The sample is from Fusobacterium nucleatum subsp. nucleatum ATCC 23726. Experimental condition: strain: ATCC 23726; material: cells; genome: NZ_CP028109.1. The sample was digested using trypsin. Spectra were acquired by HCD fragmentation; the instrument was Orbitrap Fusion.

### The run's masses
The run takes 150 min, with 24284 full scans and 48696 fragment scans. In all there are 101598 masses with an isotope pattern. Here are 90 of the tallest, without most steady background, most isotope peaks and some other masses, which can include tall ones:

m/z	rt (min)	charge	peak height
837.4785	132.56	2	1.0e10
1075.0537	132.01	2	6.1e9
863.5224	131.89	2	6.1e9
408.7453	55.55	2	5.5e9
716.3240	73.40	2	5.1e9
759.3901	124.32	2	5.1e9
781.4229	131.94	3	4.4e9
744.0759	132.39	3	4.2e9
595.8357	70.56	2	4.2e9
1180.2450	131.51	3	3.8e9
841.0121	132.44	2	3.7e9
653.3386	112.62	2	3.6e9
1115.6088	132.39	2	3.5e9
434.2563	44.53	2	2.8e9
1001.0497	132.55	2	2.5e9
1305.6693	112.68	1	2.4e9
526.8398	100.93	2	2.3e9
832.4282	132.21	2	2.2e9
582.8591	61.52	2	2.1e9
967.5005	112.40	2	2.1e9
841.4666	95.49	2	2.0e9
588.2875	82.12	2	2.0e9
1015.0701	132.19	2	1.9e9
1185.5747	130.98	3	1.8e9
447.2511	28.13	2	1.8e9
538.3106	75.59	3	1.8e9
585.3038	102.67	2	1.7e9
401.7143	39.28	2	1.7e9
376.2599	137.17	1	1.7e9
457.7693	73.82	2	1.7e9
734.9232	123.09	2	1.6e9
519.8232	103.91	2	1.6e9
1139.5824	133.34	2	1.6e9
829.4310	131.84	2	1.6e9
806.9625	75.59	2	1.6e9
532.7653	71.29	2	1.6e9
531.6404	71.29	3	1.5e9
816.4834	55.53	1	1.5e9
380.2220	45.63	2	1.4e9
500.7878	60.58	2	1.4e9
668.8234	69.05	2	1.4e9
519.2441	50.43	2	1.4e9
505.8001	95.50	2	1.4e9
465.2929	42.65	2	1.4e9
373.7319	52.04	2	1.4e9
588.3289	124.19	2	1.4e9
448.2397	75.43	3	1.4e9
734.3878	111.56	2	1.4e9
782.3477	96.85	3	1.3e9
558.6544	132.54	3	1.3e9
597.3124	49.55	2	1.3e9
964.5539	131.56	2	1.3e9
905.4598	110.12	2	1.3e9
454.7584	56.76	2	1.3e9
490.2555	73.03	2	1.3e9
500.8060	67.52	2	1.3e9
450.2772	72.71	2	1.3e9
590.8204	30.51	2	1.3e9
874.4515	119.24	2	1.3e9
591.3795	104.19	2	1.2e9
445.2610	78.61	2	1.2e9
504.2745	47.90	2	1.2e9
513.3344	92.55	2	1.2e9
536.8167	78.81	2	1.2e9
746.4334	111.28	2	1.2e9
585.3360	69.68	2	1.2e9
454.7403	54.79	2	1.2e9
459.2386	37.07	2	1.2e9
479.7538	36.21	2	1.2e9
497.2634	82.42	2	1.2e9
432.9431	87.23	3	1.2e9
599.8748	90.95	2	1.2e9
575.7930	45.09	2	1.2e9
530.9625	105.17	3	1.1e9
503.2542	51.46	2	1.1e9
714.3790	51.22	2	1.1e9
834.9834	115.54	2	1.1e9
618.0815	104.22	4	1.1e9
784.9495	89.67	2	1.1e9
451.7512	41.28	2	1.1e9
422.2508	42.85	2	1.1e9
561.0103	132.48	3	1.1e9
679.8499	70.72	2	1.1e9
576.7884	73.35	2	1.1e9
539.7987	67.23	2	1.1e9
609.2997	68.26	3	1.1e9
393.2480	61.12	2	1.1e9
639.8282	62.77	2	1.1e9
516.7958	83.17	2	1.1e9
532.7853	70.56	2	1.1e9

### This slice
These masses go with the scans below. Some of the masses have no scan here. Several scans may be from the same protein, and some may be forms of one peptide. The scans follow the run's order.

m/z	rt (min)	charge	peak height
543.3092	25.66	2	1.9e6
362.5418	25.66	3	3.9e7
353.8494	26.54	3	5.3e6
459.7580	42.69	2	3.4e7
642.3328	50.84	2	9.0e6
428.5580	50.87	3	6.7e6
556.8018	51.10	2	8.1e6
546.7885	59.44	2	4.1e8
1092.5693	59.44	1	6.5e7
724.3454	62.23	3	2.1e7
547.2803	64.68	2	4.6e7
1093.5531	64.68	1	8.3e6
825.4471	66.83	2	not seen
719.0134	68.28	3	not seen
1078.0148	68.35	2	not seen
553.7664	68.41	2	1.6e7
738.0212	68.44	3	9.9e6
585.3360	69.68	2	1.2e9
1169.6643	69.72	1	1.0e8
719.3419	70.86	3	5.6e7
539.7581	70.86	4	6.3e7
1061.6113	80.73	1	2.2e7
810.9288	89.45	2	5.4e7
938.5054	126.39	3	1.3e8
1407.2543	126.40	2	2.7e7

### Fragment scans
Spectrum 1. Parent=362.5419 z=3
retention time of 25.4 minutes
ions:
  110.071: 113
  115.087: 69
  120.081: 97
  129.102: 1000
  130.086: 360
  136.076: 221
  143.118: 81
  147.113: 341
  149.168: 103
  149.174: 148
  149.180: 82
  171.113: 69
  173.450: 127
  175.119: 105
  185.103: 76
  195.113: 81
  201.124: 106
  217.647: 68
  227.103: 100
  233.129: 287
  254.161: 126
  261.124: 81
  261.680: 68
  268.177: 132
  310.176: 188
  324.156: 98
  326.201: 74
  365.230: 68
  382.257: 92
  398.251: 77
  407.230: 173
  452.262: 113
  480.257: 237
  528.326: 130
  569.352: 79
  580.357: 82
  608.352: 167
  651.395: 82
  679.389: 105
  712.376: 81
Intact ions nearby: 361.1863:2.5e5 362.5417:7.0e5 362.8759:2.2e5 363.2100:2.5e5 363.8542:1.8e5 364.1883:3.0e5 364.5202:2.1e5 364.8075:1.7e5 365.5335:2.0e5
Peak labels: 147.113 = y1, 310.176 = y2, 407.230 = y3, 679.389 = b6, 129.102 = y1-H2O, 130.086 = y1-NH3, 712.376 = y6-H2O, 651.395 = a6, 324.156 = internal PPE, 382.257 = internal KRP, 480.257 = internal RPPE, 136.076 = Imm-Y
Match: AKRPPEPYK
Confidence: fairly confident
Could also be: -

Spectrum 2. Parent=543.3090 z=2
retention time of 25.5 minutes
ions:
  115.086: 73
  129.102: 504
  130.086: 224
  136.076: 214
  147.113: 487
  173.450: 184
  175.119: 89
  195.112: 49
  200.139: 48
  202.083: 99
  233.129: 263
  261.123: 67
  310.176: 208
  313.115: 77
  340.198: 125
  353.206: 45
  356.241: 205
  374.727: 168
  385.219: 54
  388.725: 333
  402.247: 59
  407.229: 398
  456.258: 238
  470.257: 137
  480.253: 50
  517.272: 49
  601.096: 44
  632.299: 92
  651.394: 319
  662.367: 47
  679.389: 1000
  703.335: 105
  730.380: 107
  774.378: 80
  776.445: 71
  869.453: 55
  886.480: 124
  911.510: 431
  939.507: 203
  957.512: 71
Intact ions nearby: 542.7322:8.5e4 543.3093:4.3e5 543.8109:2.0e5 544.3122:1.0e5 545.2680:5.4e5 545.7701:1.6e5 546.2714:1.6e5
The same neutral mass as scan 1, in a different charge state and at about the same time. Shared peaks include that scan's b6, y1, y2 and y3.
Peak labels: 147.113 = y1, 310.176 = y2, 407.229 = y3, 730.380 = y6, 886.480 = y7, 200.139 = b2, 356.241 = b3, 679.389 = b6, 340.198 = b6++, 776.445 = b7, 388.725 = b7++, 939.507 = b8, 470.257 = b8++, 129.102 = y1-H2O, 130.086 = y1-NH3, 869.453 = y7-NH3, 662.367 = b6-NH3, 651.394 = a6, 911.510 = a8, 195.112 = internal PP, 233.129 = internal PY-CO, 261.123 = internal PY, 480.253 = internal RPPE, 136.076 = Imm-Y
Match: AKRPPEPYK
Confidence: confident
Could also be: -

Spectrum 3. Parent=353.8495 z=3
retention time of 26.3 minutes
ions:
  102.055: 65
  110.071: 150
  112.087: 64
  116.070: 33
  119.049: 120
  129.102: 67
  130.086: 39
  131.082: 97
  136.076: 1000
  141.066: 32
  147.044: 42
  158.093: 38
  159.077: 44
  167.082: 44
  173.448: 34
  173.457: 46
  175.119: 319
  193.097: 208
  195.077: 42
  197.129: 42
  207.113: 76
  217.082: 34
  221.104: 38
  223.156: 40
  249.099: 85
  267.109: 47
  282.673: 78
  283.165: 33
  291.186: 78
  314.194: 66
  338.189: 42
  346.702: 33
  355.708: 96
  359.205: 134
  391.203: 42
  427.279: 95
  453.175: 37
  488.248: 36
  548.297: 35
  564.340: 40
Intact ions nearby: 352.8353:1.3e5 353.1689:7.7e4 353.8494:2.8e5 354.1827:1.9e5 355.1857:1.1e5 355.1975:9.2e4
Peak labels: 175.119 = y1, 291.186 = y4++, 355.708 = y5++, 158.093 = y1-NH3, 314.194 = y2-NH3, 427.279 = y3-NH3, 564.340 = y4-NH3, 282.673 = y4-NH3++, 346.702 = y5-H2O++, 207.113 = a2, 249.099 = internal EH-H2O, 267.109 = internal EH, 453.175 = internal ADEH, 102.055 = Imm-E, 110.071 = Imm-H, 112.087 = Imm-R-NH3, 136.076 = Imm-Y
Match: YADEHIRR
Confidence: fairly confident
Could also be: -

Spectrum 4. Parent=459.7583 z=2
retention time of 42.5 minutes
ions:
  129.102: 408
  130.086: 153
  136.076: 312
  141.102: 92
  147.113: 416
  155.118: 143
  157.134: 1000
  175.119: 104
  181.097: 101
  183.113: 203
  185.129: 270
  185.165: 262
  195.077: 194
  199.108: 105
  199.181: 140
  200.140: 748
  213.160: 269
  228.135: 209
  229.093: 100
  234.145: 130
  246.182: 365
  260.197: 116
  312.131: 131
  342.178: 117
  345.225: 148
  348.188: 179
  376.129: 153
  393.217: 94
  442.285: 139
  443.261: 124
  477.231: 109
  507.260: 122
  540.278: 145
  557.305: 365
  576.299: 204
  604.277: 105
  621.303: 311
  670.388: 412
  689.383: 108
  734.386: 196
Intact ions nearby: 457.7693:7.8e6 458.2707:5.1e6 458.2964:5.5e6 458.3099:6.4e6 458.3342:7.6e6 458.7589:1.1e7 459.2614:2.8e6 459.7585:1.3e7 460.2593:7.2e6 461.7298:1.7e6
Peak labels: 147.113 = y1, 246.182 = y2, 393.217 = y3, 507.260 = y4, 621.303 = y5, 734.386 = y6, 185.129 = b2, 129.102 = y1-H2O, 130.086 = y1-NH3, 443.261 = y4-CH4SO, 557.305 = y5-CH4SO, 604.277 = y5-NH3, 670.388 = y6-CH4SO, 157.134 = a2, 342.178 = internal INN, 376.129 = internal NNM(ox)
Match: ALINNM(ox)VK
Confidence: confident
Could also be: -

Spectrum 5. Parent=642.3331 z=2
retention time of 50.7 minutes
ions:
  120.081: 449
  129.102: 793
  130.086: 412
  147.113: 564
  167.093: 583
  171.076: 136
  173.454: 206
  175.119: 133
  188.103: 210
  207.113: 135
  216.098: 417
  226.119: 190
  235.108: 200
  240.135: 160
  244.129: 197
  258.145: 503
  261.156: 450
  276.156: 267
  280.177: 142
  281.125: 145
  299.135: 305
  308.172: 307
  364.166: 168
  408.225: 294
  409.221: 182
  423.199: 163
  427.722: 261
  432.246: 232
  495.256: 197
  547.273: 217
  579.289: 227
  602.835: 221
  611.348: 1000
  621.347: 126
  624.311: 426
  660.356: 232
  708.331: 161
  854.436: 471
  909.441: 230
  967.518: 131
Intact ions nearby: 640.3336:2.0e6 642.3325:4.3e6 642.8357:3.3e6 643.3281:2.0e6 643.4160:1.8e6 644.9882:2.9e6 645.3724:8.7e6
Peak labels: 147.113 = y1, 276.156 = y2, 432.246 = y4, 547.273 = y5, 660.356 = y6, 854.436 = y7, 427.722 = y7++, 967.518 = y8, 216.098 = b2, 624.311 = b5, 909.441 = b8, 129.102 = y1-H2O, 130.086 = y1-NH3, 258.145 = y2-H2O, 299.135 = b3-H2O, 188.103 = a2, 280.177 = internal IH(cam)-CO, 308.172 = internal IH(cam), 409.221 = internal TIH(cam), 423.199 = internal H(cam)ID
Match: NTTIH(cam)IDGVEK
Confidence: fairly confident
Could also be: -

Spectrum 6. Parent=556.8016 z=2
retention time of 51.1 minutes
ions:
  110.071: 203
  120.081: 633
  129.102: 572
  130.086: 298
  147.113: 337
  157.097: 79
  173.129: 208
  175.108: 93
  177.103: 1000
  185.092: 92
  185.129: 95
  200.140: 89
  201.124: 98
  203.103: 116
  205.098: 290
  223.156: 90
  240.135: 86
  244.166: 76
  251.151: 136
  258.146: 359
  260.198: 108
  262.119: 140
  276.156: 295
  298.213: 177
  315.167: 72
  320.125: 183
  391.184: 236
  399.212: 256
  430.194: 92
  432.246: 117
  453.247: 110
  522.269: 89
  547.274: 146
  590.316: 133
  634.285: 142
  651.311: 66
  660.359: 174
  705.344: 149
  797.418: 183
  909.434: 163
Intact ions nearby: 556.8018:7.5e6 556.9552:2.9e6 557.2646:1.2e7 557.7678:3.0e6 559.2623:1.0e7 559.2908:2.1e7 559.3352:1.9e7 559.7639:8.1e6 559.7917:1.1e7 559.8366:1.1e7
Compared with scan 5, this peptide measures about 171.06 Da lighter. Shared peaks include that scan's y1, y2, y4, y5 and y6. Moved by the same mass: that scan's b5 to 453.247 (b4 here).
Peak labels: 147.113 = y1, 276.156 = y2, 432.246 = y4, 547.274 = y5, 660.359 = y6, 797.418 = y7, 399.212 = y7++, 203.103 = b2, 453.247 = b4, 129.102 = y1-H2O, 130.086 = y1-NH3, 258.146 = y2-H2O, 185.092 = b2-H2O, 175.108 = a2, 110.071 = Imm-H
Match: TTIHIDGVEK
Confidence: confident
Could also be: -

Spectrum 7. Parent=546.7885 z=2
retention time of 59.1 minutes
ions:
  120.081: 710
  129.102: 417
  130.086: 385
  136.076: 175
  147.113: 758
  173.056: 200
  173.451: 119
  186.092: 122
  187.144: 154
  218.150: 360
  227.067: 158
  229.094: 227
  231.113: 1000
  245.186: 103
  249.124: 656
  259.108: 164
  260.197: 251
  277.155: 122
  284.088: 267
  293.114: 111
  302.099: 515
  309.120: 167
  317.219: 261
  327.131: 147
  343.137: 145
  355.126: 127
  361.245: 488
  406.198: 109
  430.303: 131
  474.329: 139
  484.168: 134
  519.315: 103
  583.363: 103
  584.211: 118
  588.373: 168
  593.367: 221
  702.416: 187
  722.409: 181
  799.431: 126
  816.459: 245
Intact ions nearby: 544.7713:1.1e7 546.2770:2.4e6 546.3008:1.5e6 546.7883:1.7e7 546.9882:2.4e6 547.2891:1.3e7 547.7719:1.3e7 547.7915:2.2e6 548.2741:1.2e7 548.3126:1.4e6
Peak labels: 147.113 = y1, 260.197 = y2, 361.245 = y3, 474.329 = y4, 588.373 = y5, 702.416 = y6, 816.459 = y7, 129.102 = y1-H2O, 130.086 = y1-NH3, 799.431 = y7-NH3, 259.108 = b2-H2O, 249.124 = a2, 229.094 = internal NN, 343.137 = internal NNN, 120.081 = Imm-F
Match: EFNNNITIK
Confidence: confident
Could also be: -

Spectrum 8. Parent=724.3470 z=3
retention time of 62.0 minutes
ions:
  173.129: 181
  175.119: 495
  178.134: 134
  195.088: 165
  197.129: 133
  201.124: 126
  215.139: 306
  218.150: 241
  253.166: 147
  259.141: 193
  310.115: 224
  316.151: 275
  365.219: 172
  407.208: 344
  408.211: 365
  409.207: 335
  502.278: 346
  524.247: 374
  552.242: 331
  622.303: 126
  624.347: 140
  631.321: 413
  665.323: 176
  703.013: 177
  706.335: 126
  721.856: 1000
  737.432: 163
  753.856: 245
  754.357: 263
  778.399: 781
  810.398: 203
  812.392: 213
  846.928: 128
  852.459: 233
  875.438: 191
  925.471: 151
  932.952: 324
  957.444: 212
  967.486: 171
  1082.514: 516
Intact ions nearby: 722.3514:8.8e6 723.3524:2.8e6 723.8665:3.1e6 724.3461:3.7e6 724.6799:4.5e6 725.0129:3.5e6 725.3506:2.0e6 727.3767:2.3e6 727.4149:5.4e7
Peak labels: 175.119 = y1, 753.856 = y12++, 810.398 = y13++, 552.242 = b5, 665.323 = b6, 502.278 = y4-CH4SO, 631.321 = y5-CH4SO, 957.444 = y8-CH4SO, 721.856 = y12-CH4SO++, 778.399 = y13-CH4SO++, 215.139 = a2, 524.247 = a5, 703.013 = precursor-CH4SO+++, 754.357 = y12++ isotope
Match: LEDGHITVERPNDEPFM(ox)R
Confidence: tentative
Could also be: -

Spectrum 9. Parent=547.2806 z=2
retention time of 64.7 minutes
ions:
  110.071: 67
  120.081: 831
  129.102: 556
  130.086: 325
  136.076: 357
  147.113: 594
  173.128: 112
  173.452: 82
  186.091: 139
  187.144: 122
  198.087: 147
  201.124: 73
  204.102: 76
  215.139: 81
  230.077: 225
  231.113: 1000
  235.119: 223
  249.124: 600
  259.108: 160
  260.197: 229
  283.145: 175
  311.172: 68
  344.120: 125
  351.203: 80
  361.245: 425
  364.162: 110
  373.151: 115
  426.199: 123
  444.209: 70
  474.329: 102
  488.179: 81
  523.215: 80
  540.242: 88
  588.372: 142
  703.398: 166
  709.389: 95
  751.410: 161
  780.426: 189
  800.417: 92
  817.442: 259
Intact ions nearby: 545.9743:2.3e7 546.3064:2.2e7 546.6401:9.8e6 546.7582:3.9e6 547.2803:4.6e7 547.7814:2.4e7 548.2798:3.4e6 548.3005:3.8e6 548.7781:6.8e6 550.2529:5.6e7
Against scan 7, this peptide measures about 0.98 Da heavier. Recurring here: scan 7's y1, y2, y3, y4 and y5. Moved by the same mass: that scan's y6 to 703.398, y7 to 817.442.
Peak labels: 147.113 = y1, 260.197 = y2, 361.245 = y3, 474.329 = y4, 588.372 = y5, 703.398 = y6, 817.442 = y7, 129.102 = y1-H2O, 130.086 = y1-NH3, 800.417 = y7-NH3, 259.108 = b2-H2O, 373.151 = b3-H2O, 488.179 = b4-H2O, 249.124 = a2, 187.144 = internal IT-CO, 215.139 = internal IT, 230.077 = internal NN(deam), 344.120 = internal NN(deam)N, 444.209 = internal N(deam)NIT, 120.081 = Imm-F
Match: EFNN(deam)NITIK
Confidence: confident
Could also be: -

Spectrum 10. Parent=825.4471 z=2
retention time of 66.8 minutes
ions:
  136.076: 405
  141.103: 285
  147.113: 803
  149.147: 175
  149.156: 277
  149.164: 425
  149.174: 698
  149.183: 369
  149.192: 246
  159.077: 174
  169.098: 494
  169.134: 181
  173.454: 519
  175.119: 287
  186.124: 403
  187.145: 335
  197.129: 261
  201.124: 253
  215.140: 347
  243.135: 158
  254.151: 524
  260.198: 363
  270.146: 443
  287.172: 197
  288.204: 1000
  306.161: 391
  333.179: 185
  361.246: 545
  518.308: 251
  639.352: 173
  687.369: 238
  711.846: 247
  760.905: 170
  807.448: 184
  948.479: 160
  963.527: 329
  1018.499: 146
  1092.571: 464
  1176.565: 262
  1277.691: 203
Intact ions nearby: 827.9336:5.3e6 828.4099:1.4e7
Against scan 7, the neutral mass is about 557.32 Da heavier. Recurring here: that scan's y1, y2 and y3.
Peak labels: 147.113 = y1, 260.198 = y2, 361.246 = y3, 963.527 = y8, 1092.571 = y9, 1277.691 = y10, 639.352 = y10++, 159.077 = b2, 687.369 = b6, 948.479 = b8, 1176.565 = b10, 254.151 = b3-H2O
Match: GTLTK(cam)EFNNNITIK
Confidence: leaning
Could also be: -

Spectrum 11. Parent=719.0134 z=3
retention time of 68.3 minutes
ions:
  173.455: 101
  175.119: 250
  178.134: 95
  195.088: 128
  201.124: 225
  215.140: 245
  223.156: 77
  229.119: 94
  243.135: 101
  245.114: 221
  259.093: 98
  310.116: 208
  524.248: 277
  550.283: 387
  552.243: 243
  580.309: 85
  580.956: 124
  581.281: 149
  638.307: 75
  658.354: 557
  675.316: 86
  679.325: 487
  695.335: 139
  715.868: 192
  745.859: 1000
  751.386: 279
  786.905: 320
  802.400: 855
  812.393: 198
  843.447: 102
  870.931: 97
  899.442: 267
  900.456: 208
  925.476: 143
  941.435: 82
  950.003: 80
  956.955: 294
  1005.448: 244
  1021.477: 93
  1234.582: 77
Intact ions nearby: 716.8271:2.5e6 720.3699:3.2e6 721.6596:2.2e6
Peak labels: 175.119 = y1, 550.283 = y4, 679.325 = y5, 1005.448 = y8, 581.281 = y9++, 695.335 = y11++, 745.859 = y12++, 802.400 = y13++, 870.931 = y14++, 899.442 = y15++, 956.955 = y16++, 638.307 = y16+++, 1021.477 = y17++, 243.135 = b2, 552.243 = b5, 215.140 = a2, 524.248 = a5, 195.088 = internal GH, 201.124 = internal TV, 229.119 = internal VE, 310.116 = internal DGH
Match: LEDGHITVERPNDEPFMR
Confidence: confident
Could also be: -

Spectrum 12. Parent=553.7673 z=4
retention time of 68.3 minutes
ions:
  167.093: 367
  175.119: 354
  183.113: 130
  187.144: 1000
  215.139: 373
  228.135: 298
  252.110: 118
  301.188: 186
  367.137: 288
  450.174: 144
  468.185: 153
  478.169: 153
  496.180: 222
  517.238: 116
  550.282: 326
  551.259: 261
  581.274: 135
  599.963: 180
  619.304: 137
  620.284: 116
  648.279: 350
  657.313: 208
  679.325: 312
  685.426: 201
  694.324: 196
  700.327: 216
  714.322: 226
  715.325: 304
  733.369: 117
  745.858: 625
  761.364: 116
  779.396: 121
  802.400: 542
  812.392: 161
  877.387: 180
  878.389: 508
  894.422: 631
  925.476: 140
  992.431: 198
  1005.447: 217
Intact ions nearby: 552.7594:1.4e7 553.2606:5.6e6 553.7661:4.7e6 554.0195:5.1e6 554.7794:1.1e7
Relative to scan 11, this peptide measures about 57.02 Da heavier. Recurring here: that scan's y1, y4, y5, y8, y9++, y12++ and y13++. Shifted by that mass, divided by the ion's charge: scan 11's y16+++ to 657.313.
Peak labels: 175.119 = y1, 550.282 = y4, 679.325 = y5, 1005.447 = y8, 581.274 = y9++, 745.858 = y12++, 802.400 = y13++, 599.963 = y14+++, 657.313 = y16+++, 700.327 = y17+++, 215.139 = a2, 367.137 = internal DGH(cam), 496.180 = internal EDGH(cam)
Match: LEDGH(cam)ITVERPNDEPFMR
Confidence: tentative
Could also be: (cam)-LEDGHITVERPNDEPFMR, doubtful
Too few site-determining ions to place the modification firmly.

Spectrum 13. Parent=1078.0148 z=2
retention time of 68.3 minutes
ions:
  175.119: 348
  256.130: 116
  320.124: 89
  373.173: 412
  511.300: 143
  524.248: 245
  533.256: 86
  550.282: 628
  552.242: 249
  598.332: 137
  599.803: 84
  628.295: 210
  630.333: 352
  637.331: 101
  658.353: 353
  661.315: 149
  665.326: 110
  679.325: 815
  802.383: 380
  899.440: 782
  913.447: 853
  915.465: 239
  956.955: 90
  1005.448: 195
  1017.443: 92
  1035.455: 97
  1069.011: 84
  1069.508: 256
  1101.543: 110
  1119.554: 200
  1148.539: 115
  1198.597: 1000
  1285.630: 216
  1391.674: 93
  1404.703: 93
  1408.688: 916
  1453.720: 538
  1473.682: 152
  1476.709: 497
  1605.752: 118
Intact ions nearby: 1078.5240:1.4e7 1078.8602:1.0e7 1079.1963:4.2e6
The same neutral mass as scan 11, in a different charge state and at about the same time. Recurring here: scan 11's b5, y1, y4, y5, y8, y15++ and y16++.
Peak labels: 175.119 = y1, 550.282 = y4, 679.325 = y5, 1005.448 = y8, 899.440 = y15++, 956.955 = y16++, 552.242 = b5, 665.326 = b6, 1476.709 = b13, 1605.752 = b14, 533.256 = y4-NH3, 661.315 = y5-H2O, 1473.682 = y12-NH3, 524.248 = a5, 637.331 = a6, 1069.011 = precursor-H2O++, 1069.508 = precursor-NH3++
Match: LEDGHITVERPNDEPFMR
Confidence: fairly confident
Could also be: -

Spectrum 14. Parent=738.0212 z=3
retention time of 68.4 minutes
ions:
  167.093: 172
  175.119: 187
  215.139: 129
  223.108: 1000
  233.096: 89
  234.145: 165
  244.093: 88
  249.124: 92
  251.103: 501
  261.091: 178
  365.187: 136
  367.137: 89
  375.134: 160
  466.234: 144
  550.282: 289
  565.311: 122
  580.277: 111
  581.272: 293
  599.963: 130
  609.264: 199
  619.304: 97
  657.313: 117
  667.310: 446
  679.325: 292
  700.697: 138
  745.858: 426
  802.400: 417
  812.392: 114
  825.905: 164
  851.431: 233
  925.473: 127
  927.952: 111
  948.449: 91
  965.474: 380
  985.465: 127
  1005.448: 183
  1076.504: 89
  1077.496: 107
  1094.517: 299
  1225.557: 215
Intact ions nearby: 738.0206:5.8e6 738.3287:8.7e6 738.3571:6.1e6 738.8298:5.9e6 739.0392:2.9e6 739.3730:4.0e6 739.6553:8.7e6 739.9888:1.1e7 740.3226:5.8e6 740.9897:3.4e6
Against scan 11, this peptide measures about 57.02 Da heavier. Recurring here: that scan's y1, y4, y5, y8, y12++ and y13++. Shifted by that mass, divided by the ion's charge: that scan's b5 to 609.264, y15++ to 927.952, y16++ to 985.465, y16+++ to 657.313.
Peak labels: 175.119 = y1, 550.282 = y4, 679.325 = y5, 1005.448 = y8, 745.858 = y12++, 802.400 = y13++, 927.952 = y15++, 985.465 = y16++, 657.313 = y16+++, 609.264 = b5, 215.139 = a2, 581.272 = a5, 367.137 = internal DGH(cam)
Match: LEDGH(cam)ITVERPNDEPFMR
Confidence: leaning
Could also be: -

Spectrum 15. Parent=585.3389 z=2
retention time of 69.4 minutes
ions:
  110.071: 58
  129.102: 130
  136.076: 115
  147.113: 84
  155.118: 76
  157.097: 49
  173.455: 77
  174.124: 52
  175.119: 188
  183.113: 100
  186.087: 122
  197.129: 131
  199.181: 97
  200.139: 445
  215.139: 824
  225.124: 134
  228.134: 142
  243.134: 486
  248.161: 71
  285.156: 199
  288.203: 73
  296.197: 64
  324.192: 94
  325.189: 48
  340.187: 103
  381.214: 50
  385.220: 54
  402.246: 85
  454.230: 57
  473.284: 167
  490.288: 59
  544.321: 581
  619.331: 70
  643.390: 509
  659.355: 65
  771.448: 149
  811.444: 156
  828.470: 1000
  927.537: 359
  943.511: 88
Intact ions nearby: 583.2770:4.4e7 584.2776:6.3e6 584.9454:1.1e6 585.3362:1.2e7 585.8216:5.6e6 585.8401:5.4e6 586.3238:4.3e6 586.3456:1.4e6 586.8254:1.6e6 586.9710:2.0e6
Peak labels: 175.119 = y1, 288.203 = y2, 402.246 = y3, 473.284 = y4, 544.321 = y5, 643.390 = y6, 771.448 = y7, 828.470 = y8, 927.537 = y9, 243.134 = b2, 385.220 = y3-NH3, 811.444 = y8-NH3, 225.124 = b2-H2O, 324.192 = b3-H2O, 381.214 = b4-H2O, 215.139 = a2, 129.102 = internal VG-CO, 157.097 = internal VG, 186.087 = internal GQ, 200.139 = internal QV-CO, 228.134 = internal QV, 285.156 = internal VGQ
Match: ELVGQVAANIR
Confidence: confident
Could also be: -

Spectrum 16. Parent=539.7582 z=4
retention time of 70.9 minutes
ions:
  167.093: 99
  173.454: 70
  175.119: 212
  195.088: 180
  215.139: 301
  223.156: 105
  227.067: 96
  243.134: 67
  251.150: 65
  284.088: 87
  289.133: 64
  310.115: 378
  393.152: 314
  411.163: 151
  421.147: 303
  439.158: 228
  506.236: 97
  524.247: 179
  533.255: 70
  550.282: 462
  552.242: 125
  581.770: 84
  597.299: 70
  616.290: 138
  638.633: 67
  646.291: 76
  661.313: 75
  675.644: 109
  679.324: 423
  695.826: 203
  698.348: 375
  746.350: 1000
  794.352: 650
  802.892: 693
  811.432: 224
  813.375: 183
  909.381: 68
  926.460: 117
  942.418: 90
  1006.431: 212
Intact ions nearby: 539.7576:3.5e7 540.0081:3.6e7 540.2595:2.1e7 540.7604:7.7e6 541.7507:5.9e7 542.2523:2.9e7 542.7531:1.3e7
Compared with scan 11, the neutral mass is about 0.99 Da heavier. The peaks in common include that scan's b2, b5, y1, y4 and y5. Moved by the same mass, divided by the ion's charge: scan 11's y8 to 1006.431, y9++ to 581.770, y11++ to 695.826, y12++ to 746.350, y13++ to 802.892.
Peak labels: 175.119 = y1, 550.282 = y4, 679.324 = y5, 794.352 = y6, 909.381 = y7, 1006.431 = y8, 581.770 = y9++, 646.291 = y10++, 695.826 = y11++, 746.350 = y12++, 802.892 = y13++, 638.633 = y16+++, 243.134 = b2, 552.242 = b5, 289.133 = y2-NH3, 533.255 = y4-NH3, 215.139 = a2, 524.247 = a5, 167.093 = internal GH-CO, 195.088 = internal GH, 223.156 = internal HI-CO, 251.150 = internal HI, 310.115 = internal DGH, 439.158 = internal EDGH
Match: LEDGHITVERPN(deam)DEPFMR
Confidence: confident
Could also be: -

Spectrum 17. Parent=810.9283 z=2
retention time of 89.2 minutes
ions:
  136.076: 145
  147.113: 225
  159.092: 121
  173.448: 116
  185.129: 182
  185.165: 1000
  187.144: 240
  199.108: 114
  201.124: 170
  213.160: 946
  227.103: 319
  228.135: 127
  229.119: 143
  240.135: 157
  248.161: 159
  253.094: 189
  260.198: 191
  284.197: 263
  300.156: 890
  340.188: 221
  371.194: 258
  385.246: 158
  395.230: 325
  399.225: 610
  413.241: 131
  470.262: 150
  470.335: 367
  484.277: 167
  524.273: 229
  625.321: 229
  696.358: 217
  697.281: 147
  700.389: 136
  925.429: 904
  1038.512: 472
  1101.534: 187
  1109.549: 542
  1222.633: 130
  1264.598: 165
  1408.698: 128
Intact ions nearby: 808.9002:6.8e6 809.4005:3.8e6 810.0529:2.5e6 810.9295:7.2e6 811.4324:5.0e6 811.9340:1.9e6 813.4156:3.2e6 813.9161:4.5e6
Peak labels: none
Match: unidentified

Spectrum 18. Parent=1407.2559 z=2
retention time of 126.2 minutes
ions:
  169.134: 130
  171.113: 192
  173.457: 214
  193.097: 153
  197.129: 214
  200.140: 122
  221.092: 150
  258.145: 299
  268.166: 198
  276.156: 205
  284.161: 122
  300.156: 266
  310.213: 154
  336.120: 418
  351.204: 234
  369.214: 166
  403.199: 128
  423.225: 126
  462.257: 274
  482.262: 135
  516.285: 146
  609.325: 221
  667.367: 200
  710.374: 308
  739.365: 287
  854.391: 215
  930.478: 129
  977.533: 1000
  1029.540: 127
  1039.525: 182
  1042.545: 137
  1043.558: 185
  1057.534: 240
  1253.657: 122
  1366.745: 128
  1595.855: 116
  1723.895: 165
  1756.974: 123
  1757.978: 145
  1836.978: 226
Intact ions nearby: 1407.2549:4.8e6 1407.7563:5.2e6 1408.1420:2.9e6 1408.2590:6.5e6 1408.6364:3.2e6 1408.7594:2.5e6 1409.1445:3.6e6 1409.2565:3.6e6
Peak labels: 276.156 = y2, 462.257 = y4, 609.325 = y5, 710.374 = y6, 977.533 = y9, 1756.974 = y16, 171.113 = b2, 300.156 = b3, 1057.534 = b10, 1253.657 = b12, 1366.745 = b13, 1723.895 = b16, 1836.978 = b17, 258.145 = y2-H2O, 482.262 = b5-H2O, 1039.525 = b10-H2O, 1043.558 = b20-H2O++, 1029.540 = a10, 169.134 = internal PV-CO, 193.097 = internal GY-CO, 197.129 = internal PV, 221.092 = internal GY, 268.166 = internal IPG, 310.213 = internal PVI, 369.214 = internal PGIT, 516.285 = internal PGITF, 667.367 = internal PVIIDE, 1757.978 = y16 isotope
Match: GLEISLGYSHPVIIDEIPGITFSVEK
Confidence: fairly confident
Could also be: -

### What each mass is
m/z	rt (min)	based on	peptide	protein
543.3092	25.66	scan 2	AKRPPEPYK	rplF
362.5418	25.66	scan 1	AKRPPEPYK	rplF
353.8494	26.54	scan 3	YADEHIRR	rplF
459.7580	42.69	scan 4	ALINNM(ox)VK	rplF
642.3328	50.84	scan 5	NTTIH(cam)IDGVEK	rplF
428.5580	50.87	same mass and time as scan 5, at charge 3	NTTIH(cam)IDGVEK	rplF
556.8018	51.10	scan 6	TTIHIDGVEK	rplF
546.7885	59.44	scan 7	EFNNNITIK	rplF
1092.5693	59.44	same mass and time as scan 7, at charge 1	EFNNNITIK	rplF
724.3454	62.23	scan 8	LEDGHITVERPNDEPFM(ox)R (uncertain)	rplF, if the peptide is right
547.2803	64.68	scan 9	EFNN(deam)NITIK	rplF
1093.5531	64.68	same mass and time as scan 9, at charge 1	EFNN(deam)NITIK	rplF
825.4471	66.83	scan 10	GTLTK(cam)EFNNNITIK (uncertain)	rplF, if the peptide is right
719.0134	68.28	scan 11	LEDGHITVERPNDEPFMR	rplF
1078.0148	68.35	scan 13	LEDGHITVERPNDEPFMR	rplF
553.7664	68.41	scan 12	LEDGH(cam)ITVERPNDEPFMR (uncertain)	rplF, if the peptide is right
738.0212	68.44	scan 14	LEDGH(cam)ITVERPNDEPFMR (uncertain)	rplF, if the peptide is right
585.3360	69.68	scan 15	ELVGQVAANIR	rplF
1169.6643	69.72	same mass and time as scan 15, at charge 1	ELVGQVAANIR	rplF
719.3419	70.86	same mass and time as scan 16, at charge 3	LEDGHITVERPN(deam)DEPFMR	rplF
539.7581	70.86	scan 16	LEDGHITVERPN(deam)DEPFMR	rplF
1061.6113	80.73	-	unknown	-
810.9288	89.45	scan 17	unknown	-
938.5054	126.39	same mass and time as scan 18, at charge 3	GLEISLGYSHPVIIDEIPGITFSVEK	rplF
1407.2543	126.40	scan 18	GLEISLGYSHPVIIDEIPGITFSVEK	rplF

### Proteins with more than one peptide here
- Scans 1, 2, 3, 4, 5, 6, 7, 9, 11, 13, 15, 16 and 18: 9 peptides of Large ribosomal subunit protein uL6 (rplF, Q8RIH1). These scans cover residues 36-62, 70-77, 102-158 and 164-171 of its 177 residues. Scans 8, 10, 12 and 14 may belong here too.